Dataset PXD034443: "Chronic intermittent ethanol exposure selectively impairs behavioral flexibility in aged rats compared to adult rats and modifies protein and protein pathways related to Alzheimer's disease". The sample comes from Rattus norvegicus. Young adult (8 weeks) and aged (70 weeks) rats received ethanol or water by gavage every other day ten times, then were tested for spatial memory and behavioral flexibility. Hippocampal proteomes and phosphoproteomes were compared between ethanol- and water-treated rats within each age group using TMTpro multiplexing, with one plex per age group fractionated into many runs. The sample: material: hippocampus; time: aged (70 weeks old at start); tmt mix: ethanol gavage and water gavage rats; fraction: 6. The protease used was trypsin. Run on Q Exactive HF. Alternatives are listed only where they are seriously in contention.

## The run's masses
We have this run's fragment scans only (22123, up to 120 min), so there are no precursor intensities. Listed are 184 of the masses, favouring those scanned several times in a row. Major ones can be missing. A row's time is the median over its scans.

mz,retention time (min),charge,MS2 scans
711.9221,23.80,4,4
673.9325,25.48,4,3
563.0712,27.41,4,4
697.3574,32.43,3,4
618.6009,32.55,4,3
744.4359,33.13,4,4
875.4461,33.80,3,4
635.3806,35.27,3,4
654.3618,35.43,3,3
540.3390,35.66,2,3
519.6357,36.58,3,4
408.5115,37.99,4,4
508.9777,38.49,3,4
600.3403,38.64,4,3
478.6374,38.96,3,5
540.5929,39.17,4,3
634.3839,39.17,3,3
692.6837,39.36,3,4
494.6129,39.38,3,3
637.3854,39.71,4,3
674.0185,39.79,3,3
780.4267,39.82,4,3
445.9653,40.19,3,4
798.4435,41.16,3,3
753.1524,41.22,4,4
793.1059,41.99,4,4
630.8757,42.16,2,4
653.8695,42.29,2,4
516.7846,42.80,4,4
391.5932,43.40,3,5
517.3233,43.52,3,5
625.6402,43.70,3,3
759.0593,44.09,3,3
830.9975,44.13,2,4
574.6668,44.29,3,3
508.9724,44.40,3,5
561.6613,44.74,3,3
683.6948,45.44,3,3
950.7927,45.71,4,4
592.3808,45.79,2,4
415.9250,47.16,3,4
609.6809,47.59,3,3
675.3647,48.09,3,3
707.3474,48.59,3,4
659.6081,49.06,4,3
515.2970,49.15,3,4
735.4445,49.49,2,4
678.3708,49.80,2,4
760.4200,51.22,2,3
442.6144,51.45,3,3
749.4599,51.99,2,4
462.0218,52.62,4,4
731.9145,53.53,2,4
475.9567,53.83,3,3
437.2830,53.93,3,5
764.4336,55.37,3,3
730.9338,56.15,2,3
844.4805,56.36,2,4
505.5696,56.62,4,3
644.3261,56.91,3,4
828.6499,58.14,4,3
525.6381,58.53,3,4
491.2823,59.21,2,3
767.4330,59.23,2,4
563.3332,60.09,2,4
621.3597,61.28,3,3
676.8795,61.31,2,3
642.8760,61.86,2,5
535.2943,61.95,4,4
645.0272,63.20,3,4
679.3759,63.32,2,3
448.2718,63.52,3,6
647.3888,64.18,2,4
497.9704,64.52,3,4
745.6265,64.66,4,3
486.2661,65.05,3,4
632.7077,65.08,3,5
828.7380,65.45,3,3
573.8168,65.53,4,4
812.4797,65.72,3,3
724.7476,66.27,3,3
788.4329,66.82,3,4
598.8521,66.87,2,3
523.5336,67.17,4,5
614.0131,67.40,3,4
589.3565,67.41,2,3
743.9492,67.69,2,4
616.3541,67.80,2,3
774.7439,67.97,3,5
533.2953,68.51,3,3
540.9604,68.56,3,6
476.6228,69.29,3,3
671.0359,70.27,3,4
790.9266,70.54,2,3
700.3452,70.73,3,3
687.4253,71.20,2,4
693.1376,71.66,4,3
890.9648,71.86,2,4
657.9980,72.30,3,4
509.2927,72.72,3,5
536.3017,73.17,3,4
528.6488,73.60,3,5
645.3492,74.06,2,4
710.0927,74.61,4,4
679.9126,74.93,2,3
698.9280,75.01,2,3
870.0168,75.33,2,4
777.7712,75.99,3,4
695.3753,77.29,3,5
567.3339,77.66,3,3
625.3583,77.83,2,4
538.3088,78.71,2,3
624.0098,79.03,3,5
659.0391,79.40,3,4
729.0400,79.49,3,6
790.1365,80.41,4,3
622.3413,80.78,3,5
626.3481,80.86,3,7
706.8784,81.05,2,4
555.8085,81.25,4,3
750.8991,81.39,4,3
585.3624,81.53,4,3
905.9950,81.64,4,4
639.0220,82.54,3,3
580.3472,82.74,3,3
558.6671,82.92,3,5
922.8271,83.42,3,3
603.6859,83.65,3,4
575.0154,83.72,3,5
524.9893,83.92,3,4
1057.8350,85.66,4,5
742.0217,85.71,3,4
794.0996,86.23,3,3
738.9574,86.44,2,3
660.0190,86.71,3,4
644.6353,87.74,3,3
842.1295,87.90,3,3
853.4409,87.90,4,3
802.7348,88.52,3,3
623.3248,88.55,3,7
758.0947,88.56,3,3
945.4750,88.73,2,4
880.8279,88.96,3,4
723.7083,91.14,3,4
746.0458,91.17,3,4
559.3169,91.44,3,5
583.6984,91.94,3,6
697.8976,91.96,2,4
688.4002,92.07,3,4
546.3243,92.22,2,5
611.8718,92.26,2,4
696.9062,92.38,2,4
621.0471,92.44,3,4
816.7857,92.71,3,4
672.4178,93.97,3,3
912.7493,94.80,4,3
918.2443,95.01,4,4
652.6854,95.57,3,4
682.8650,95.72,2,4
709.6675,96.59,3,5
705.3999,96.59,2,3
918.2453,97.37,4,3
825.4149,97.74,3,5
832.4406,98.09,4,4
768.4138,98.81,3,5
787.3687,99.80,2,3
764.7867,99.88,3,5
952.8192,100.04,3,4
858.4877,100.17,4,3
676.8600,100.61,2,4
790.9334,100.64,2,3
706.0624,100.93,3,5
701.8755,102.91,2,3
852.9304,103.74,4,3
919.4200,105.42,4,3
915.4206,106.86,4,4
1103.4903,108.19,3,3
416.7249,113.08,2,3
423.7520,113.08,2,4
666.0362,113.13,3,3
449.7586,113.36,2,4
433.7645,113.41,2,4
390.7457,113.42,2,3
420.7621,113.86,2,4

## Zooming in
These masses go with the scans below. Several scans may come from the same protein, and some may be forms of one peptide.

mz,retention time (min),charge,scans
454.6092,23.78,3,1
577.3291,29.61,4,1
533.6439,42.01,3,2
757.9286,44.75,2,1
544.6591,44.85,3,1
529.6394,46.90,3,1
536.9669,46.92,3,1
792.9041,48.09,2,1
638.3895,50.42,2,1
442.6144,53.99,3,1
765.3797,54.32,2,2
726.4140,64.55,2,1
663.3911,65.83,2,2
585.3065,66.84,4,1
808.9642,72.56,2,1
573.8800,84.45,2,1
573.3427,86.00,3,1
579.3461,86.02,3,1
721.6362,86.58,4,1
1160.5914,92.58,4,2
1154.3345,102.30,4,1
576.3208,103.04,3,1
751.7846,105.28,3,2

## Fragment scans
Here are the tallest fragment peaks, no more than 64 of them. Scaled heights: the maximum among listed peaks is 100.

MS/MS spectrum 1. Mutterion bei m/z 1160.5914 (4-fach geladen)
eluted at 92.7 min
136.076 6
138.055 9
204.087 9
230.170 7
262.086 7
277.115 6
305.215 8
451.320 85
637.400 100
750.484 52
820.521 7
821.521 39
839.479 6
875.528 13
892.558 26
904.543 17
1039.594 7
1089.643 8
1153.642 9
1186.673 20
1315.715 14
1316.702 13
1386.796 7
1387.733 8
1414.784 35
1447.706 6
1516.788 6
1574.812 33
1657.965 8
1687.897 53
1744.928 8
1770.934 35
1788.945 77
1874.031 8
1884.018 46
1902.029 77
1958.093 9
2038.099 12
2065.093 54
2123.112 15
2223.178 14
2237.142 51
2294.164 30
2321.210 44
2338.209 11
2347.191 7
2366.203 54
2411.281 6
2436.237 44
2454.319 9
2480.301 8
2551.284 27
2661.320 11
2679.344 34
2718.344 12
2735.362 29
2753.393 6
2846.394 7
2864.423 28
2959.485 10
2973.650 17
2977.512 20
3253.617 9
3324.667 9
Fragment ions: 136.076 immonium Y; 262.086 NM[Oxidation] internal; 305.215 cleaved tag; 451.320 y1; 637.400 y2; 750.484 y3; 821.521 y4; 875.528 y5-NH3; 892.558 y5; 1039.594 y6; 1089.643 y7-CH4SO; 1153.642 y7; 1186.673 b5; 1315.715 b6; 1316.702 y8; 1386.796 a7; 1387.733 y9; 1414.784 b7; 1516.788 y10; 1574.812 b8; 1687.897 b9; 1770.934 b10-H2O; 1788.945 b10; 1874.031 a11; 1884.018 b11-H2O; 1902.029 b11; 2065.093 b12; 2237.142 b14; 2294.164 b15; 2347.191 b16-H2O; 2436.237 b17; 2661.320 b19-NH3; 2718.344 b20-NH3; 2735.362 b20; 2846.394 b21-NH3; 2959.485 b22-NH3
Putative peptide: [TMTpro]-YNGK[TMTpro]DEVC[Carbamidomethyl]LTLYGDGAANQGQIFEAYNM[Oxidation]AALWK[TMTpro] - 99%

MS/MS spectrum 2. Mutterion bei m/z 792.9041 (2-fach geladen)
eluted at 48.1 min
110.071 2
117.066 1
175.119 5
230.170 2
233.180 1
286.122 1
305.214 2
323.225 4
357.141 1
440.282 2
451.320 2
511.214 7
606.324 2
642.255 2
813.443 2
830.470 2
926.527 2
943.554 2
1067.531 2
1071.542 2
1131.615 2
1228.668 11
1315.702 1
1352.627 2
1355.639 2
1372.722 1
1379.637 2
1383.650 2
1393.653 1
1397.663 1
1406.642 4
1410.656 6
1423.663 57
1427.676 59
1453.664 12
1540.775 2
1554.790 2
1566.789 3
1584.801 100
Fragment ions: nothing assigned
Putative peptide: unknown

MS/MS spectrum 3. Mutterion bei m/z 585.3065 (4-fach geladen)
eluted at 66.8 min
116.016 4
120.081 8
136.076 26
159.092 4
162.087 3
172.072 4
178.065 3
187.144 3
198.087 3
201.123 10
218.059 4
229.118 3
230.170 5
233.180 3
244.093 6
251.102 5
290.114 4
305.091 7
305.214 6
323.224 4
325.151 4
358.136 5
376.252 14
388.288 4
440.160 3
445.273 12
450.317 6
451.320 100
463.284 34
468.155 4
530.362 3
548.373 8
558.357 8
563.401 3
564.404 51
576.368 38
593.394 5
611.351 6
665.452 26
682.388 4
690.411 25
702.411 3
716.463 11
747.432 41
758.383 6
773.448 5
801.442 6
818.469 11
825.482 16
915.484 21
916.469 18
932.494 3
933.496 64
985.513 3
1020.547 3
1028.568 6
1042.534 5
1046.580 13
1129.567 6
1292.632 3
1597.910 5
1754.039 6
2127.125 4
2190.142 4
Fragment ions: 136.076 immonium Y; 172.072 NG internal; 201.123 SL internal; 218.059 GC[Carbamidomethyl] internal; 229.118 DI internal; 244.093 GAD internal; 251.102 YS internal; 305.091 SGC[Carbamidomethyl] internal; 305.214 cleaved tag; 358.136 NGAD internal; 376.252 b1; 445.273 b2-H2O; 451.320 y1; 463.284 b2; 468.155 YSGC[Carbamidomethyl] internal; 548.373 a3; 558.357 b3-H2O; 564.404 y2; 576.368 b3; 665.452 y3; 690.411 b4; 747.432 b5; 801.442 b6-NH3; 818.469 b6; 825.482 y4; 915.484 b7-H2O; 916.469 b7-NH3; 933.496 b7; 985.513 y5; 1028.568 b8-H2O; 1042.534 y6; 1046.580 b8; 1129.567 y7; 1292.632 y8
Putative peptide: [TMTpro]-ASLNGADIYSGC[Carbamidomethyl]C[Carbamidomethyl]TLK[TMTpro] - 99%

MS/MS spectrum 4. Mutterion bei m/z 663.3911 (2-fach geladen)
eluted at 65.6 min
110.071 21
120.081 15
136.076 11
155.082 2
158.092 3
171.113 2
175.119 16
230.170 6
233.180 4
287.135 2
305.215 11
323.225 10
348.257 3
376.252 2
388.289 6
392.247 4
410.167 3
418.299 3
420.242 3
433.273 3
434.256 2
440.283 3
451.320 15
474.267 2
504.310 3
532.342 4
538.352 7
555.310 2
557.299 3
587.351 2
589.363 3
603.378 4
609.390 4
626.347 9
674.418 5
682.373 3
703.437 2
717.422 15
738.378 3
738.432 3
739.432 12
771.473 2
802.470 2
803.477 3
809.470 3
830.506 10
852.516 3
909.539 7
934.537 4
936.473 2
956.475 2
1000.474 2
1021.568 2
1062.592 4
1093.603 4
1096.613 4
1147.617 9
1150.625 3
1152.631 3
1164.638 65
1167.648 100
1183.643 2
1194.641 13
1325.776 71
Fragment ions: 136.076 immonium Y; 158.092 y1-NH3; 175.119 y1; 287.135 y2-NH3; 305.215 cleaved tag; 474.267 y4; 587.351 y5; 739.432 b4; 852.516 b5; 909.539 b6; 1325.776 precursor
Putative peptide: [TMTpro]-TVYALGLER - 65%

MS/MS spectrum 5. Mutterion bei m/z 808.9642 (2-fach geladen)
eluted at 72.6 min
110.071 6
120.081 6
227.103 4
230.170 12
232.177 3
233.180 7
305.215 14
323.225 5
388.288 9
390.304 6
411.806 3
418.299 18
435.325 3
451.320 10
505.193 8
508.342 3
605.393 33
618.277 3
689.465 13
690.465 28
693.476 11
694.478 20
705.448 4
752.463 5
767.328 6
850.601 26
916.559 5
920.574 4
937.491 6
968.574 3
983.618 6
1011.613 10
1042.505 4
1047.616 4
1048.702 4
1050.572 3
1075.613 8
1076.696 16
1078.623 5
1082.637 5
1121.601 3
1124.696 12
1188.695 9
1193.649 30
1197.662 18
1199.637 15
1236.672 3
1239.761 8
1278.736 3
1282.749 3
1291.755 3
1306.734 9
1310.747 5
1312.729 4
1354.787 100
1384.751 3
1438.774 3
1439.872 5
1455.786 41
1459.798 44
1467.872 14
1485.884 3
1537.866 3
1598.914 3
Fragment ions: 305.215 cleaved tag; 390.304 a1; 418.299 b1; 505.193 PEYD internal; 618.277 PEYDI internal; 767.328 y6; 850.601 b2; 1048.702 a4; 1076.696 b4; 1199.637 y7; 1239.761 b5; 1354.787 b6; 1439.872 a7; 1467.872 b7
Putative peptide: [TMTpro]-LK[TMTpro]PEYDIM - 98%

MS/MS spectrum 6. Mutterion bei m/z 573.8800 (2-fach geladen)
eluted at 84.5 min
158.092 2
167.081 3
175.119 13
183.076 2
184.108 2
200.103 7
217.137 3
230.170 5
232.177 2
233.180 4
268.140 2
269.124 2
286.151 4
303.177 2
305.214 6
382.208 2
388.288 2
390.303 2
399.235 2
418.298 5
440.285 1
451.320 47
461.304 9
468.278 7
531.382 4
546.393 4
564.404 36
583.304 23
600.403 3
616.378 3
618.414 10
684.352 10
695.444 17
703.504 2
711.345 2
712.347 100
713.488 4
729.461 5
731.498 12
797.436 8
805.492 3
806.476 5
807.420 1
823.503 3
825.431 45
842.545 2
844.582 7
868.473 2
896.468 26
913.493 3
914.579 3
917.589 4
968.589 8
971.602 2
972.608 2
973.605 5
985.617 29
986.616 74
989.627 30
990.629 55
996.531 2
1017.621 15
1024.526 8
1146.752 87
Fragment ions: 158.092 y1-NH3; 175.119 y1; 286.151 y2-NH3; 303.177 y2; 305.214 cleaved tag; 390.303 a1; 399.235 y3-NH3; 418.298 b1; 531.382 b2; 600.403 b3-H2O; 616.378 y5; 618.414 b3; 703.504 a4; 713.488 b4-H2O; 729.461 y6; 731.498 b4; 844.582 b5; 1146.752 precursor
Putative peptide: [TMTpro]-LLSILQR - 75%

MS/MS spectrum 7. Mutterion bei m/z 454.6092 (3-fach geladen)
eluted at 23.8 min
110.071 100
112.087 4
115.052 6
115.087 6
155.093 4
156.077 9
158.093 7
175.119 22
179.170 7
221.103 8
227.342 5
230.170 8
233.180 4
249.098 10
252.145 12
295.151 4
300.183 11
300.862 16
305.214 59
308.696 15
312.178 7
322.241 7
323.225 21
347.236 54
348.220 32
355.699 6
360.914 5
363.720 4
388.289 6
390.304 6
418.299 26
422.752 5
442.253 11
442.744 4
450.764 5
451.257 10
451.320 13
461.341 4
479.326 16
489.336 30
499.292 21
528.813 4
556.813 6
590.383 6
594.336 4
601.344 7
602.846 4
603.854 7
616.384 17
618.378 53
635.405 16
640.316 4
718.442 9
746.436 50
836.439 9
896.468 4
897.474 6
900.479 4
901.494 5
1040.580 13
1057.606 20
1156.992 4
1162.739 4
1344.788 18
Fragment ions: nothing assigned
Putative peptide: unknown

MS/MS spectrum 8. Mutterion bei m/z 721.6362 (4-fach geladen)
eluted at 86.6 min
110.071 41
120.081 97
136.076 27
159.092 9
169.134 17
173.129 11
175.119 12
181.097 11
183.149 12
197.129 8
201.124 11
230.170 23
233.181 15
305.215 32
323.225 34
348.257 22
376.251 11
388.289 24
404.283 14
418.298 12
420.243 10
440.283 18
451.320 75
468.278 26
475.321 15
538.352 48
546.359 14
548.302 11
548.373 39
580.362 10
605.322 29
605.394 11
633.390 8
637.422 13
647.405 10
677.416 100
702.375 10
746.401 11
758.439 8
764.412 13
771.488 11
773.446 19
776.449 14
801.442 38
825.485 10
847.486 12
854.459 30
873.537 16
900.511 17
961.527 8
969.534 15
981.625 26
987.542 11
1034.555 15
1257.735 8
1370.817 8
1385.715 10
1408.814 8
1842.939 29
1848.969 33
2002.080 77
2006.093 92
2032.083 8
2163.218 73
Fragment ions: 120.081 immonium F; 305.215 cleaved tag; 348.257 a1; 376.251 b1; 451.320 y1; 475.321 b2; 538.352 y2; 546.359 b3; 637.422 y3; 647.405 b4; 758.439 b5-H2O; 776.449 b5; 847.486 b6; 961.527 b7
Putative peptide: [TMTpro]-AVATEANNSTFFSISSSDLVSK[TMTpro] - 90%

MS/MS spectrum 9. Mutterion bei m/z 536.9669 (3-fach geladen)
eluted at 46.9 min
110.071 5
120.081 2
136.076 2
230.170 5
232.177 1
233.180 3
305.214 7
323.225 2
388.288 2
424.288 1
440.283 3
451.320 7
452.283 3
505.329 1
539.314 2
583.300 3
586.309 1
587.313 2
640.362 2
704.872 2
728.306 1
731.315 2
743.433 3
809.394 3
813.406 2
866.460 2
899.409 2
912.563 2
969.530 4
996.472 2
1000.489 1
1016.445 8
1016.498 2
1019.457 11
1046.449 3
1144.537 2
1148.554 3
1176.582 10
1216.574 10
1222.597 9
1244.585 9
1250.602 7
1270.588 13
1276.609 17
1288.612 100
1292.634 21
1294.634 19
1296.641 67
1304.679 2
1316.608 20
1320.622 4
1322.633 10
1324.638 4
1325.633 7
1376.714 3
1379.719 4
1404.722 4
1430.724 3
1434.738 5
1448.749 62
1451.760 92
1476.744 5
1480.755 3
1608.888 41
Fragment ions: nothing assigned
Putative peptide: unassigned

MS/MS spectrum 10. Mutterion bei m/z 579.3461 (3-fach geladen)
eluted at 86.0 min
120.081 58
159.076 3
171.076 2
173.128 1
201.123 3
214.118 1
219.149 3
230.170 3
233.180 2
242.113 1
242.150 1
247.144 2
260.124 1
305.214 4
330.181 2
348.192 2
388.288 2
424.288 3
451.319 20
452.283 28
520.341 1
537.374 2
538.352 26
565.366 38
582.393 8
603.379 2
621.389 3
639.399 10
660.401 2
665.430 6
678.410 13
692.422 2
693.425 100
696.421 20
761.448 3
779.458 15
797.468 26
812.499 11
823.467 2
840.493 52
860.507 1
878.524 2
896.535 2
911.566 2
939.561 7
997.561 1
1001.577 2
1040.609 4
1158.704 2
Fragment ions: 120.081 immonium F; 159.076 TG internal; 173.128 VT-CO internal; 201.123 VT internal; 219.149 FV-CO internal; 242.113 TGT-H2O internal; 242.150 LQ internal; 247.144 FV internal; 260.124 TGT internal; 305.214 cleaved tag; 330.181 FVT-H2O internal; 348.192 FVT internal; 424.288 a1; 451.319 y1; 452.283 b1; 520.341 y2-H2O; 537.374 a2; 538.352 y2; 565.366 b2; 621.389 y3-H2O; 639.399 y3; 665.430 a3; 678.410 y4-H2O; 693.425 b3; 696.421 y4; 779.458 y5-H2O; 797.468 y5; 812.499 a4; 823.467 b4-NH3; 840.493 b4; 878.524 y6-H2O; 896.535 y6; 911.566 a5; 939.561 b5; 1040.609 b6
Putative peptide: [TMTpro]-FLQFVTGTSK[TMTpro] - 99%

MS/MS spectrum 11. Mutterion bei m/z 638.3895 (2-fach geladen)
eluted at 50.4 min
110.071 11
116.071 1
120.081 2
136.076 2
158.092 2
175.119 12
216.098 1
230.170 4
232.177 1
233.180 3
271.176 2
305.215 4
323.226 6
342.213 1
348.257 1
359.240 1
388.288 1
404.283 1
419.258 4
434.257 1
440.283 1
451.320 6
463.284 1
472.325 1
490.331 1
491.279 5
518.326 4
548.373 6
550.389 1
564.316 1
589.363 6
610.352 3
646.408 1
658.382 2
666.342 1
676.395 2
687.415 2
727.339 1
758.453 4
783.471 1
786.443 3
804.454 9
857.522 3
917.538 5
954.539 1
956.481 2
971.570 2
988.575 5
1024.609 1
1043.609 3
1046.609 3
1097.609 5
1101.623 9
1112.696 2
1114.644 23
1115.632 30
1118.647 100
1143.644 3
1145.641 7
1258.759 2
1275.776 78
Fragment ions: 158.092 y1-NH3; 175.119 y1; 271.176 y2-NH3; 305.215 cleaved tag; 342.213 y3-NH3; 359.240 y3; 419.258 b1; 472.325 y4; 490.331 a2; 518.326 b2; 589.363 b3; 658.382 b4-H2O; 676.395 b4; 687.415 y6; 758.453 y7; 786.443 b5-H2O; 804.454 b5; 857.522 y8; 917.538 b6; 988.575 b7; 1275.776 precursor
Putative peptide: [TMTpro]-NVASQLAIR - 99%

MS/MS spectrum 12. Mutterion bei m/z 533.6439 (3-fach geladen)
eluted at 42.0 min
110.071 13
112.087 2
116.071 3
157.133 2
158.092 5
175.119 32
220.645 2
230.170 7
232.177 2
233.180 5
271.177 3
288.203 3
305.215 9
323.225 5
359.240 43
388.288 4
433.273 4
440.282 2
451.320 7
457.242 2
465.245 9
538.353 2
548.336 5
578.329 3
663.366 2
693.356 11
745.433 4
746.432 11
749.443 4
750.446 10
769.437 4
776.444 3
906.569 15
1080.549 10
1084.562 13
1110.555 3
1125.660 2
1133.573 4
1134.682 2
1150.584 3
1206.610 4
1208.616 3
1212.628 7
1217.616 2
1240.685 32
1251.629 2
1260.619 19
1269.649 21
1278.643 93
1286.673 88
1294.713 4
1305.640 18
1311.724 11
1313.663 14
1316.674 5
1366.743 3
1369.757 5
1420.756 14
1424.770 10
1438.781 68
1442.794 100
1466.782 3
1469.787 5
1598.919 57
Fragment ions: 112.087 immonium R-NH3; 158.092 y1-NH3; 175.119 y1; 271.177 y2-NH3; 288.203 y2; 305.215 cleaved tag; 359.240 y3; 457.242 y4-NH3; 465.245 b1; 578.329 b2; 663.366 DK[TMTpro]D internal; 693.356 b3; 776.444 LDK[TMTpro]D internal; 906.569 y5; 1125.660 b4; 1134.682 y7; 1240.685 b5; 1311.724 b6; 1598.919 precursor
Putative peptide: [TMTpro]-C[Carbamidomethyl]LDK[TMTpro]DALR - 99%

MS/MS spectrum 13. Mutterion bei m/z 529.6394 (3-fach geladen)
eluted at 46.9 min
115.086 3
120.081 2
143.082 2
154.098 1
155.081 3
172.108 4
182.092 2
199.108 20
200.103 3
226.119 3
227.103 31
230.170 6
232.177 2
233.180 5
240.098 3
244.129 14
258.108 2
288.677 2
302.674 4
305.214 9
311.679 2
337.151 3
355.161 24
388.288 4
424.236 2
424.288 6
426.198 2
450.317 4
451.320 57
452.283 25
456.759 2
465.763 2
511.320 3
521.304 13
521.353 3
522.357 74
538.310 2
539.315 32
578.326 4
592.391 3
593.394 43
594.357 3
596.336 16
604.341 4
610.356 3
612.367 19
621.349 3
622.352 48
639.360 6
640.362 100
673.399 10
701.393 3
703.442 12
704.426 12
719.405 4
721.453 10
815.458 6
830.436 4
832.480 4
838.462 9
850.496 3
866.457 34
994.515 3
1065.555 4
Fragment ions: 115.086 AA-CO internal; 120.081 immonium F; 143.082 AA internal; 172.108 QA-CO internal; 199.108 TP internal; 200.103 QA internal; 227.103 PE internal; 240.098 EQ-H2O internal; 258.108 EQ internal; 305.214 cleaved tag; 337.151 PEQ-H2O internal; 355.161 PEQ internal; 424.288 a1; 426.198 PEQA internal; 451.320 y1; 452.283 b1; 465.763 y6-NH3^2; 511.320 a2; 521.304 b2-H2O; 522.357 y2; 539.315 b2; 593.394 y3; 612.367 a3; 622.352 b3-H2O; 640.362 b3; 703.442 y4-H2O; 704.426 y4-NH3; 719.405 b4-H2O; 721.453 y4; 832.480 y5-H2O; 838.462 a5; 850.496 y5; 866.457 b5; 994.515 b6; 1065.555 b7
Putative peptide: [TMTpro]-FSTPEQAAK[TMTpro] - 99%

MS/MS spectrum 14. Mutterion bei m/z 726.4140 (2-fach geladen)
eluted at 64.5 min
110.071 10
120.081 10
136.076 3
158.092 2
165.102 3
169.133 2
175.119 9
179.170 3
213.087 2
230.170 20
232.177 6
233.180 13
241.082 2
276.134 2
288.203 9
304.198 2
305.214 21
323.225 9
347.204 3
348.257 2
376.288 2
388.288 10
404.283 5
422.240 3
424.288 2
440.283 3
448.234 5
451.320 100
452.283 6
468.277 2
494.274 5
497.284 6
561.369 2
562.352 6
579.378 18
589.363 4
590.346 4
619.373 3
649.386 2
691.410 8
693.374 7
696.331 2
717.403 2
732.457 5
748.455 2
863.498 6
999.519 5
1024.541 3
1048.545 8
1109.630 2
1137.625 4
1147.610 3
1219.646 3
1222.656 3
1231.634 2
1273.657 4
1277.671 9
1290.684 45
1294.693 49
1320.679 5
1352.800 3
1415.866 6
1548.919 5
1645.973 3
Fragment ions: 158.092 y1-NH3; 175.119 y1; 305.214 cleaved tag; 347.204 y3; 376.288 a1; 404.283 b1; 619.373 b4; 717.403 precursor-H2O^2; 732.457 b5; 863.498 b6; 1048.545 y10
Putative peptide: [TMTpro]-VGSALMIETAR - 90%

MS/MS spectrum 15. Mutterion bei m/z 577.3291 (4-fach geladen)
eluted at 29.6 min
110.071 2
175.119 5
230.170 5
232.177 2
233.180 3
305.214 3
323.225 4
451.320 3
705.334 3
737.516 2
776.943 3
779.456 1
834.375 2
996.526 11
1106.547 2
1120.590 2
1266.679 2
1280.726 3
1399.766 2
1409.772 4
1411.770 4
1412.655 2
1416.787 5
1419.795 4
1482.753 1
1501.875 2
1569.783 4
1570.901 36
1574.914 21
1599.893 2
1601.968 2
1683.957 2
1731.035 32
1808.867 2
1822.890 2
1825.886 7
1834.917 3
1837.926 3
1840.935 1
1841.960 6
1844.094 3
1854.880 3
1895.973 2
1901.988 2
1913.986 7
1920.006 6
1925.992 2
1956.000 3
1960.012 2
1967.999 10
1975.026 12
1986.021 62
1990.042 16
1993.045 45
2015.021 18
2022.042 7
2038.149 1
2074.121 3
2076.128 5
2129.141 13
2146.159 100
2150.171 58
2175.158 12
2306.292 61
Fragment ions: 175.119 y1; 305.214 cleaved tag; 705.334 y5; 737.516 b1; 834.375 y6; 1266.679 y7; 1482.753 y9; 1569.783 y10; 1601.968 b6; 1844.094 b8; 2306.292 precursor
Putative peptide: [TMTpro]-K[TMTpro]SSEK[TMTpro]EELC[Carbamidomethyl]QR - 90%

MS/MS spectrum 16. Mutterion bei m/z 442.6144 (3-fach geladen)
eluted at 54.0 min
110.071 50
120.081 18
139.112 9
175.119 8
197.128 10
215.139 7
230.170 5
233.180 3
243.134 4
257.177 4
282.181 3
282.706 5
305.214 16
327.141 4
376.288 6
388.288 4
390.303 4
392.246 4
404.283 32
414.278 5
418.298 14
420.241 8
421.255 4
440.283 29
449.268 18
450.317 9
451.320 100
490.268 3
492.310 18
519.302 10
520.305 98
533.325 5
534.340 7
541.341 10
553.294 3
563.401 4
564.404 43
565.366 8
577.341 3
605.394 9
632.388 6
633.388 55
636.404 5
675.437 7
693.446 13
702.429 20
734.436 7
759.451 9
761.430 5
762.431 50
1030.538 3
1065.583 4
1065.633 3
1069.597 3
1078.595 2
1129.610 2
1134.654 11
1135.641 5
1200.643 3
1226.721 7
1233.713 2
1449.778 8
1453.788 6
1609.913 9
Fragment ions: 215.139 LE-CO internal; 243.134 LE internal; 282.706 y2^2; 305.214 cleaved tag; 392.246 b1; 449.268 b2; 451.320 y1; 492.310 a3; 520.305 b3; 564.404 y2; 605.394 a4; 633.388 b4; 675.437 y3-H2O; 693.446 y3; 734.436 a5; 762.431 b5
Putative peptide: [TMTpro]-SGALELK[TMTpro] - 99%

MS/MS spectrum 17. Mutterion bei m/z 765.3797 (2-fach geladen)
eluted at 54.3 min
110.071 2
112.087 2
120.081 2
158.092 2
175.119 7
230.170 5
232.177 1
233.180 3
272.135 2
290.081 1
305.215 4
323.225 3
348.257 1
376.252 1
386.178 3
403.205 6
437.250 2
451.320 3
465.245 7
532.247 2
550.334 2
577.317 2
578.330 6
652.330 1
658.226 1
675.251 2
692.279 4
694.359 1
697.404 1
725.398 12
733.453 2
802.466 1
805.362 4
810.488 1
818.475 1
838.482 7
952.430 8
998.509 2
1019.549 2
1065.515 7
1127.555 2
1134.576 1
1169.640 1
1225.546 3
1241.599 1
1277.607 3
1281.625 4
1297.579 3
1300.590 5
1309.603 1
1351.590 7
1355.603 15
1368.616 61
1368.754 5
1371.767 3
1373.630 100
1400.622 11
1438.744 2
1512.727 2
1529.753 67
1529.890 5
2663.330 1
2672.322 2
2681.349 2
Fragment ions: 112.087 immonium R-NH3; 120.081 immonium F; 158.092 y1-NH3; 175.119 y1; 272.135 y2-NH3; 305.215 cleaved tag; 386.178 y3-NH3; 403.205 y3; 437.250 a1; 465.245 b1; 532.247 y4; 550.334 a2; 578.330 b2; 675.251 y5-NH3; 692.279 y5; 697.404 a3; 725.398 b3; 805.362 y6; 810.488 a4; 838.482 b4; 952.430 y7; 998.509 b5; 1065.515 y8; 1127.555 b6; 1241.599 b7; 1529.753 precursor
Putative peptide: [TMTpro]-C[Carbamidomethyl]IFIC[Carbamidomethyl]ENNR - 99%

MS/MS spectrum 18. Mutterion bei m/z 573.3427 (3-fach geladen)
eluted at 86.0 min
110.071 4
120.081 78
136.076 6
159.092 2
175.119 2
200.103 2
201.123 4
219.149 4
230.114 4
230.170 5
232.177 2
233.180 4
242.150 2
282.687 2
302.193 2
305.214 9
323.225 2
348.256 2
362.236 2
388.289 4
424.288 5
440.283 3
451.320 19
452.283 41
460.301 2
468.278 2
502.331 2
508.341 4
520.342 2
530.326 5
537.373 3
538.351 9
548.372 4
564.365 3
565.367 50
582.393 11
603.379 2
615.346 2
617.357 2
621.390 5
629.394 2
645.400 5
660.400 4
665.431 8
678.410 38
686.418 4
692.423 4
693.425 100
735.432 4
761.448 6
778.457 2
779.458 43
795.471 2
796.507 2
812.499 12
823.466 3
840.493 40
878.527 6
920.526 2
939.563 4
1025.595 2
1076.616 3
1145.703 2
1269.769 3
Compared with scan 10, this peptide measures about 18.01 Da lighter. The peaks in common include that scan's b1, b2, b3, b4, b5, y1 and y2. Moved by the same mass: scan 10's y3 to 621.390, y4 to 678.410, y5 to 779.458, y6 to 878.527.
Fragment ions: 120.081 immonium F; 201.123 VT internal; 242.150 LQ internal; 302.193 y3-H2O^2; 305.214 cleaved tag; 424.288 a1; 451.320 y1; 452.283 b1; 520.342 y2-H2O; 537.373 a2; 538.351 y2; 565.367 b2; 603.379 y3-H2O; 621.390 y3; 660.400 y4-H2O; 665.431 a3; 678.410 y4; 693.425 b3; 761.448 y5-H2O; 779.458 y5; 812.499 a4; 823.466 b4-NH3; 840.493 b4; 878.527 y6; 939.563 b5; 1025.595 y7
Putative peptide: [TMTpro]-FLQFVTGT[Dehydrated]SK[TMTpro] - 75% / [TMTpro]-FLQFVTGTS[Dehydrated]K[TMTpro] - 15%

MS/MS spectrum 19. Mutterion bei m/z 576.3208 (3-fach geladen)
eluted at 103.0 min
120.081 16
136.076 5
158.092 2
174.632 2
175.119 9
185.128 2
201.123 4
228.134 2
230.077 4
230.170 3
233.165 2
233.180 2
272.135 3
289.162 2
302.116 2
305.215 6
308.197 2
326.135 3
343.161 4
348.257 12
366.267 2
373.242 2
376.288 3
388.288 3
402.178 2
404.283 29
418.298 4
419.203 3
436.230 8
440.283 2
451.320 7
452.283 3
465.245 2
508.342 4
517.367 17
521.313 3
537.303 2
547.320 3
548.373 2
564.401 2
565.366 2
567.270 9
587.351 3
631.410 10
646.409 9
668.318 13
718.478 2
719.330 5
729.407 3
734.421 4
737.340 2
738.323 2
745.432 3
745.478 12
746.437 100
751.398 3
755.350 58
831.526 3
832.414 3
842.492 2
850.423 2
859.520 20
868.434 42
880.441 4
Fragment ions: 120.081 immonium F; 158.092 y1-NH3; 175.119 y1; 201.123 IS internal; 228.134 LN internal; 230.077 ND internal; 272.135 y2-NH3; 289.162 y2; 305.215 cleaved tag; 343.161 LND internal; 376.288 a1; 404.283 b1; 419.203 y3-NH3; 436.230 y3; 517.367 b2; 567.270 y4; 631.410 b3; 668.318 y5; 729.407 b4-NH3; 737.340 y6-H2O; 738.323 y6-NH3; 746.437 b4; 755.350 y6; 831.526 a5; 842.492 b5-NH3; 850.423 y7-H2O; 859.520 b5; 868.434 y7
Putative peptide: [TMTpro]-VLNDIISTMFNR - 99%

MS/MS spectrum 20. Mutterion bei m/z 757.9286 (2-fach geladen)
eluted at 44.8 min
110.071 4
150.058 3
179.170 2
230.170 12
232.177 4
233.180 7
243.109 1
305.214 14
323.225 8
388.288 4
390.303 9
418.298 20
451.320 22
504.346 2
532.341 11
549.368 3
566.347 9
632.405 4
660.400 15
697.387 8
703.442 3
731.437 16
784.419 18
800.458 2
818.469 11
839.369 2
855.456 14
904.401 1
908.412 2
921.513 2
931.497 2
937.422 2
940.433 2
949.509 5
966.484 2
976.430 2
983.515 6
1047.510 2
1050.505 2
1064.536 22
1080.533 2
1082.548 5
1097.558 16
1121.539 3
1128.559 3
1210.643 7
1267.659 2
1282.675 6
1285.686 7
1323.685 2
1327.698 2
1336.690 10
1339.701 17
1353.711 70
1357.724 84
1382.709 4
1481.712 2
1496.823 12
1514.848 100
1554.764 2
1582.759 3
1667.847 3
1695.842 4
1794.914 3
Fragment ions: 305.214 cleaved tag; 390.303 a1; 418.298 b1; 451.320 y1; 504.346 a2; 532.341 b2; 566.347 y2; 632.405 a3; 660.400 b3; 697.387 y3; 703.442 a4; 731.437 b4; 784.419 y4; 800.458 b5-H2O; 818.469 b5; 855.456 y5; 921.513 a6; 931.497 b6-H2O; 949.509 b6; 966.484 y6-NH3; 983.515 y6; 1047.510 b7-NH3; 1064.536 b7; 1080.533 y7-NH3; 1097.558 y7; 1514.848 precursor
Putative peptide: [TMTpro]-LNQASMDK[TMTpro] - 99%

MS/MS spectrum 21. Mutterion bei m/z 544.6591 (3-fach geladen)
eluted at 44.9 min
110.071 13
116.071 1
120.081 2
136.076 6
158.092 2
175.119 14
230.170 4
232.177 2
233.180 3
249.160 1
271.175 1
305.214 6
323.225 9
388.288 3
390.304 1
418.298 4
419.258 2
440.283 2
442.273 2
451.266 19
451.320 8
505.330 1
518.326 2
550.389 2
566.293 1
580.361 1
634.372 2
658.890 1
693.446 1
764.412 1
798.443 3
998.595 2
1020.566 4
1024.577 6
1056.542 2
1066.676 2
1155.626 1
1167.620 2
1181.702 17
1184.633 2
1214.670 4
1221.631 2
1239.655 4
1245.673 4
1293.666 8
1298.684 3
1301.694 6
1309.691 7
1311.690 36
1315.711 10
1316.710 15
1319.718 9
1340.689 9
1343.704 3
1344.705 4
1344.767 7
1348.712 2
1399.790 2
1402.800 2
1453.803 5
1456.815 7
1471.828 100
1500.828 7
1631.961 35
Fragment ions: 136.076 immonium Y; 158.092 y1-NH3; 175.119 y1; 271.175 y2-NH3; 305.214 cleaved tag; 390.304 a1; 418.298 b1; 451.266 y3; 505.330 b2; 566.293 y4; 634.372 b3; 998.595 y5; 1066.676 b4; 1181.702 b5; 1214.670 y7; 1344.767 b6; 1631.961 precursor
Putative peptide: [TMTpro]-LSEK[TMTpro]DYIR - 99%

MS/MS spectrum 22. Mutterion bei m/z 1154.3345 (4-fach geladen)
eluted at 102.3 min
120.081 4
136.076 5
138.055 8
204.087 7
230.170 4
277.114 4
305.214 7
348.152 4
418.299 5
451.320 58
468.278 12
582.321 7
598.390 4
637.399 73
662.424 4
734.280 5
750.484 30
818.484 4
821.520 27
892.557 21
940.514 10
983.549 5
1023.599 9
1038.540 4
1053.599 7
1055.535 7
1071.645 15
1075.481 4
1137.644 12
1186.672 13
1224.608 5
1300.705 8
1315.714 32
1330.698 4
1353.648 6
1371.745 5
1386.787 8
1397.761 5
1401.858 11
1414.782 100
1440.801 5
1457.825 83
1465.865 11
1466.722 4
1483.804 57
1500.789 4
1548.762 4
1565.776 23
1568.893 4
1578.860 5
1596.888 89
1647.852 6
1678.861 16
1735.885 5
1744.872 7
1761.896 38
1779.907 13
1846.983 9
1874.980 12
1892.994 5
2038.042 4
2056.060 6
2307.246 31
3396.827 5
Against scan 1, the neutral mass is about 25.03 Da lighter. The peaks in common include that scan's b5, b6, b7, y1, y2, y3, y4 and y5.
Fragment ions: 120.081 immonium F; 136.076 immonium Y; 305.214 cleaved tag; 451.320 y1; 468.278 b1; 582.321 b2; 637.399 y2; 750.484 y3; 821.520 y4; 892.557 y5; 1023.599 y6; 1071.645 b4; 1137.644 y7; 1186.672 b5; 1300.705 y8; 1315.714 b6; 1371.745 y9; 1386.787 a7; 1397.761 b7-NH3; 1414.782 b7; 1500.789 y10; 1548.762 b8-NH3; 1565.776 b8; 1647.852 y11; 1678.861 b9; 1761.896 b10-H2O; 1779.907 b10; 1874.980 b11-H2O; 1892.994 b11; 2038.042 b12-H2O; 2056.060 b12
Putative peptide: [TMTpro]-YNGK[TMTpro]DEVC[Trioxidation]LTLYGDGAANQGQIFEAYNMAALWK[TMTpro] - 90%

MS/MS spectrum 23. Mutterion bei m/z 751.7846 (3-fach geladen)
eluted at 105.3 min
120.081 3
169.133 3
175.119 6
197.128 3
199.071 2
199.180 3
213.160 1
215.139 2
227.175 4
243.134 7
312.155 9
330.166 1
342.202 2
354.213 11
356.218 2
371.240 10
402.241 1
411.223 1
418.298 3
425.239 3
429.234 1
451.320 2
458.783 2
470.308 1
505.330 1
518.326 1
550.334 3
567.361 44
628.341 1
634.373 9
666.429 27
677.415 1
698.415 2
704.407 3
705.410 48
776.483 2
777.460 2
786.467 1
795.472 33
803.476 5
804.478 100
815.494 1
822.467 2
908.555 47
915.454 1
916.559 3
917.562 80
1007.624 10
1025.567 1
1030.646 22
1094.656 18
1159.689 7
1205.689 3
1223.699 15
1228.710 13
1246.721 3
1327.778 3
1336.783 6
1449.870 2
Fragment ions: 169.133 VP-CO internal; 175.119 y1; 197.128 VP internal; 199.180 LL-CO internal; 213.160 VL internal; 215.139 LE-CO internal; 227.175 LL internal; 243.134 LE internal; 312.155 LES-H2O internal; 330.166 LES internal; 342.202 VLE internal; 354.213 y3-NH3; 356.218 LLE internal; 371.240 y3; 418.298 b1; 425.239 EVPV internal; 429.234 LESV internal; 470.308 y4; 505.330 b2; 550.334 y5-NH3; 567.361 y5; 634.373 b3; 666.429 y6; 677.415 a4; 705.410 b4; 776.483 a5; 777.460 y7-H2O; 786.467 b5-H2O; 795.472 y7; 804.478 b5; 908.555 y8; 917.562 b6; 1007.624 y9; 1030.646 b7; 1094.656 y10; 1159.689 b8; 1205.689 y11-H2O; 1223.699 y11; 1228.710 b9-H2O; 1246.721 b9; 1327.778 b10-H2O; 1336.783 y12; 1449.870 y13
Putative peptide: [TMTpro]-LSEAVLLESVLEVPVPVR - 99%

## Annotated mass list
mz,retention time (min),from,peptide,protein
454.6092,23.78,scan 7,not assigned,-
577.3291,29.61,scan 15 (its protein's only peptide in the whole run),[TMTpro]-K[TMTpro]SSEK[TMTpro]EELC[Carbamidomethyl]QR,Itsn2 (rests on one peptide)
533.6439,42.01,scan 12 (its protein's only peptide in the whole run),[TMTpro]-C[Carbamidomethyl]LDK[TMTpro]DALR,Pgrmc2 (rests on one peptide)
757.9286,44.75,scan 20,[TMTpro]-LNQASMDK[TMTpro],Oscp1
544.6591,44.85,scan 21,[TMTpro]-LSEK[TMTpro]DYIR,Ola1
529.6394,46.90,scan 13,[TMTpro]-FSTPEQAAK[TMTpro],Hnrnpl
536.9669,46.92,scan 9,not assigned,-
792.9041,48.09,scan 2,not assigned,-
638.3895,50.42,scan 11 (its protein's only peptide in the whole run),[TMTpro]-NVASQLAIR,Mrpl45 (rests on one peptide)
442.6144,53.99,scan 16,[TMTpro]-SGALELK[TMTpro],Ola1
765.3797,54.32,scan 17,[TMTpro]-C[Carbamidomethyl]IFIC[Carbamidomethyl]ENNR,Pdha1
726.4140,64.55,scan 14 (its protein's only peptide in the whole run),[TMTpro]-VGSALMIETAR,Pnpla8 (rests on one peptide)
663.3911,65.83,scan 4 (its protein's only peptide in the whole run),[TMTpro]-TVYALGLER (uncertain),"Tmem230, if the peptide is right (rests on one peptide)"
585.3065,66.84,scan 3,[TMTpro]-ASLNGADIYSGC[Carbamidomethyl]C[Carbamidomethyl]TLK[TMTpro],Hnrnpl
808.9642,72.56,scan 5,[TMTpro]-LK[TMTpro]PEYDIM,Ola1
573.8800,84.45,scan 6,[TMTpro]-LLSILQR (uncertain),"Huwe1 (or a close relative), if the peptide is right"
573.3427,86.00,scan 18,[TMTpro]-FLQFVTGT[Dehydrated]SK[TMTpro] (site uncertain),Huwe1
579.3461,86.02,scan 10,[TMTpro]-FLQFVTGTSK[TMTpro],Huwe1
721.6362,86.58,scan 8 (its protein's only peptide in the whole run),[TMTpro]-AVATEANNSTFFSISSSDLVSK[TMTpro],Vps4b (rests on one peptide)
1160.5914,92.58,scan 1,[TMTpro]-YNGK[TMTpro]DEVC[Carbamidomethyl]LTLYGDGAANQGQIFEAYNM[Oxidation]AALWK[TMTpro],Pdha1
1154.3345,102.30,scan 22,[TMTpro]-YNGK[TMTpro]DEVC[Trioxidation]LTLYGDGAANQGQIFEAYNMAALWK[TMTpro],Pdha1
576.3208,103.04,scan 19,[TMTpro]-VLNDIISTMFNR,Oscp1
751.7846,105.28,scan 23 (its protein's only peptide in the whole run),[TMTpro]-LSEAVLLESVLEVPVPVR,Slc4a3 (rests on one peptide)

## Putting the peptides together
- Scans 1, 17 and 22: 2 peptides of Pyruvate dehydrogenase E1 component subunit alpha, somatic form, mitochondrial (Pdha1, P26284). These scans cover residues 183-215 and 218-226 of its 390 residues.
- Scans 3 and 13: 2 peptides of Heterogeneous nuclear ribonucleoprotein L (Hnrnpl, F1LQ48). These scans cover residues 246-261 and 519-527 of its 623 residues.
- Scans 5, 16 and 21: 3 peptides of Obg-like ATPase 1 (Ola1, A0JPJ7). These scans cover residues 179-186, 231-238 and 264-270 of its 396 residues.
- Scans 19 and 20: 2 peptides of Protein OSCP1 (Oscp1, Q4QQS3). These scans cover residues 38-49 and 82-89 of its 379 residues.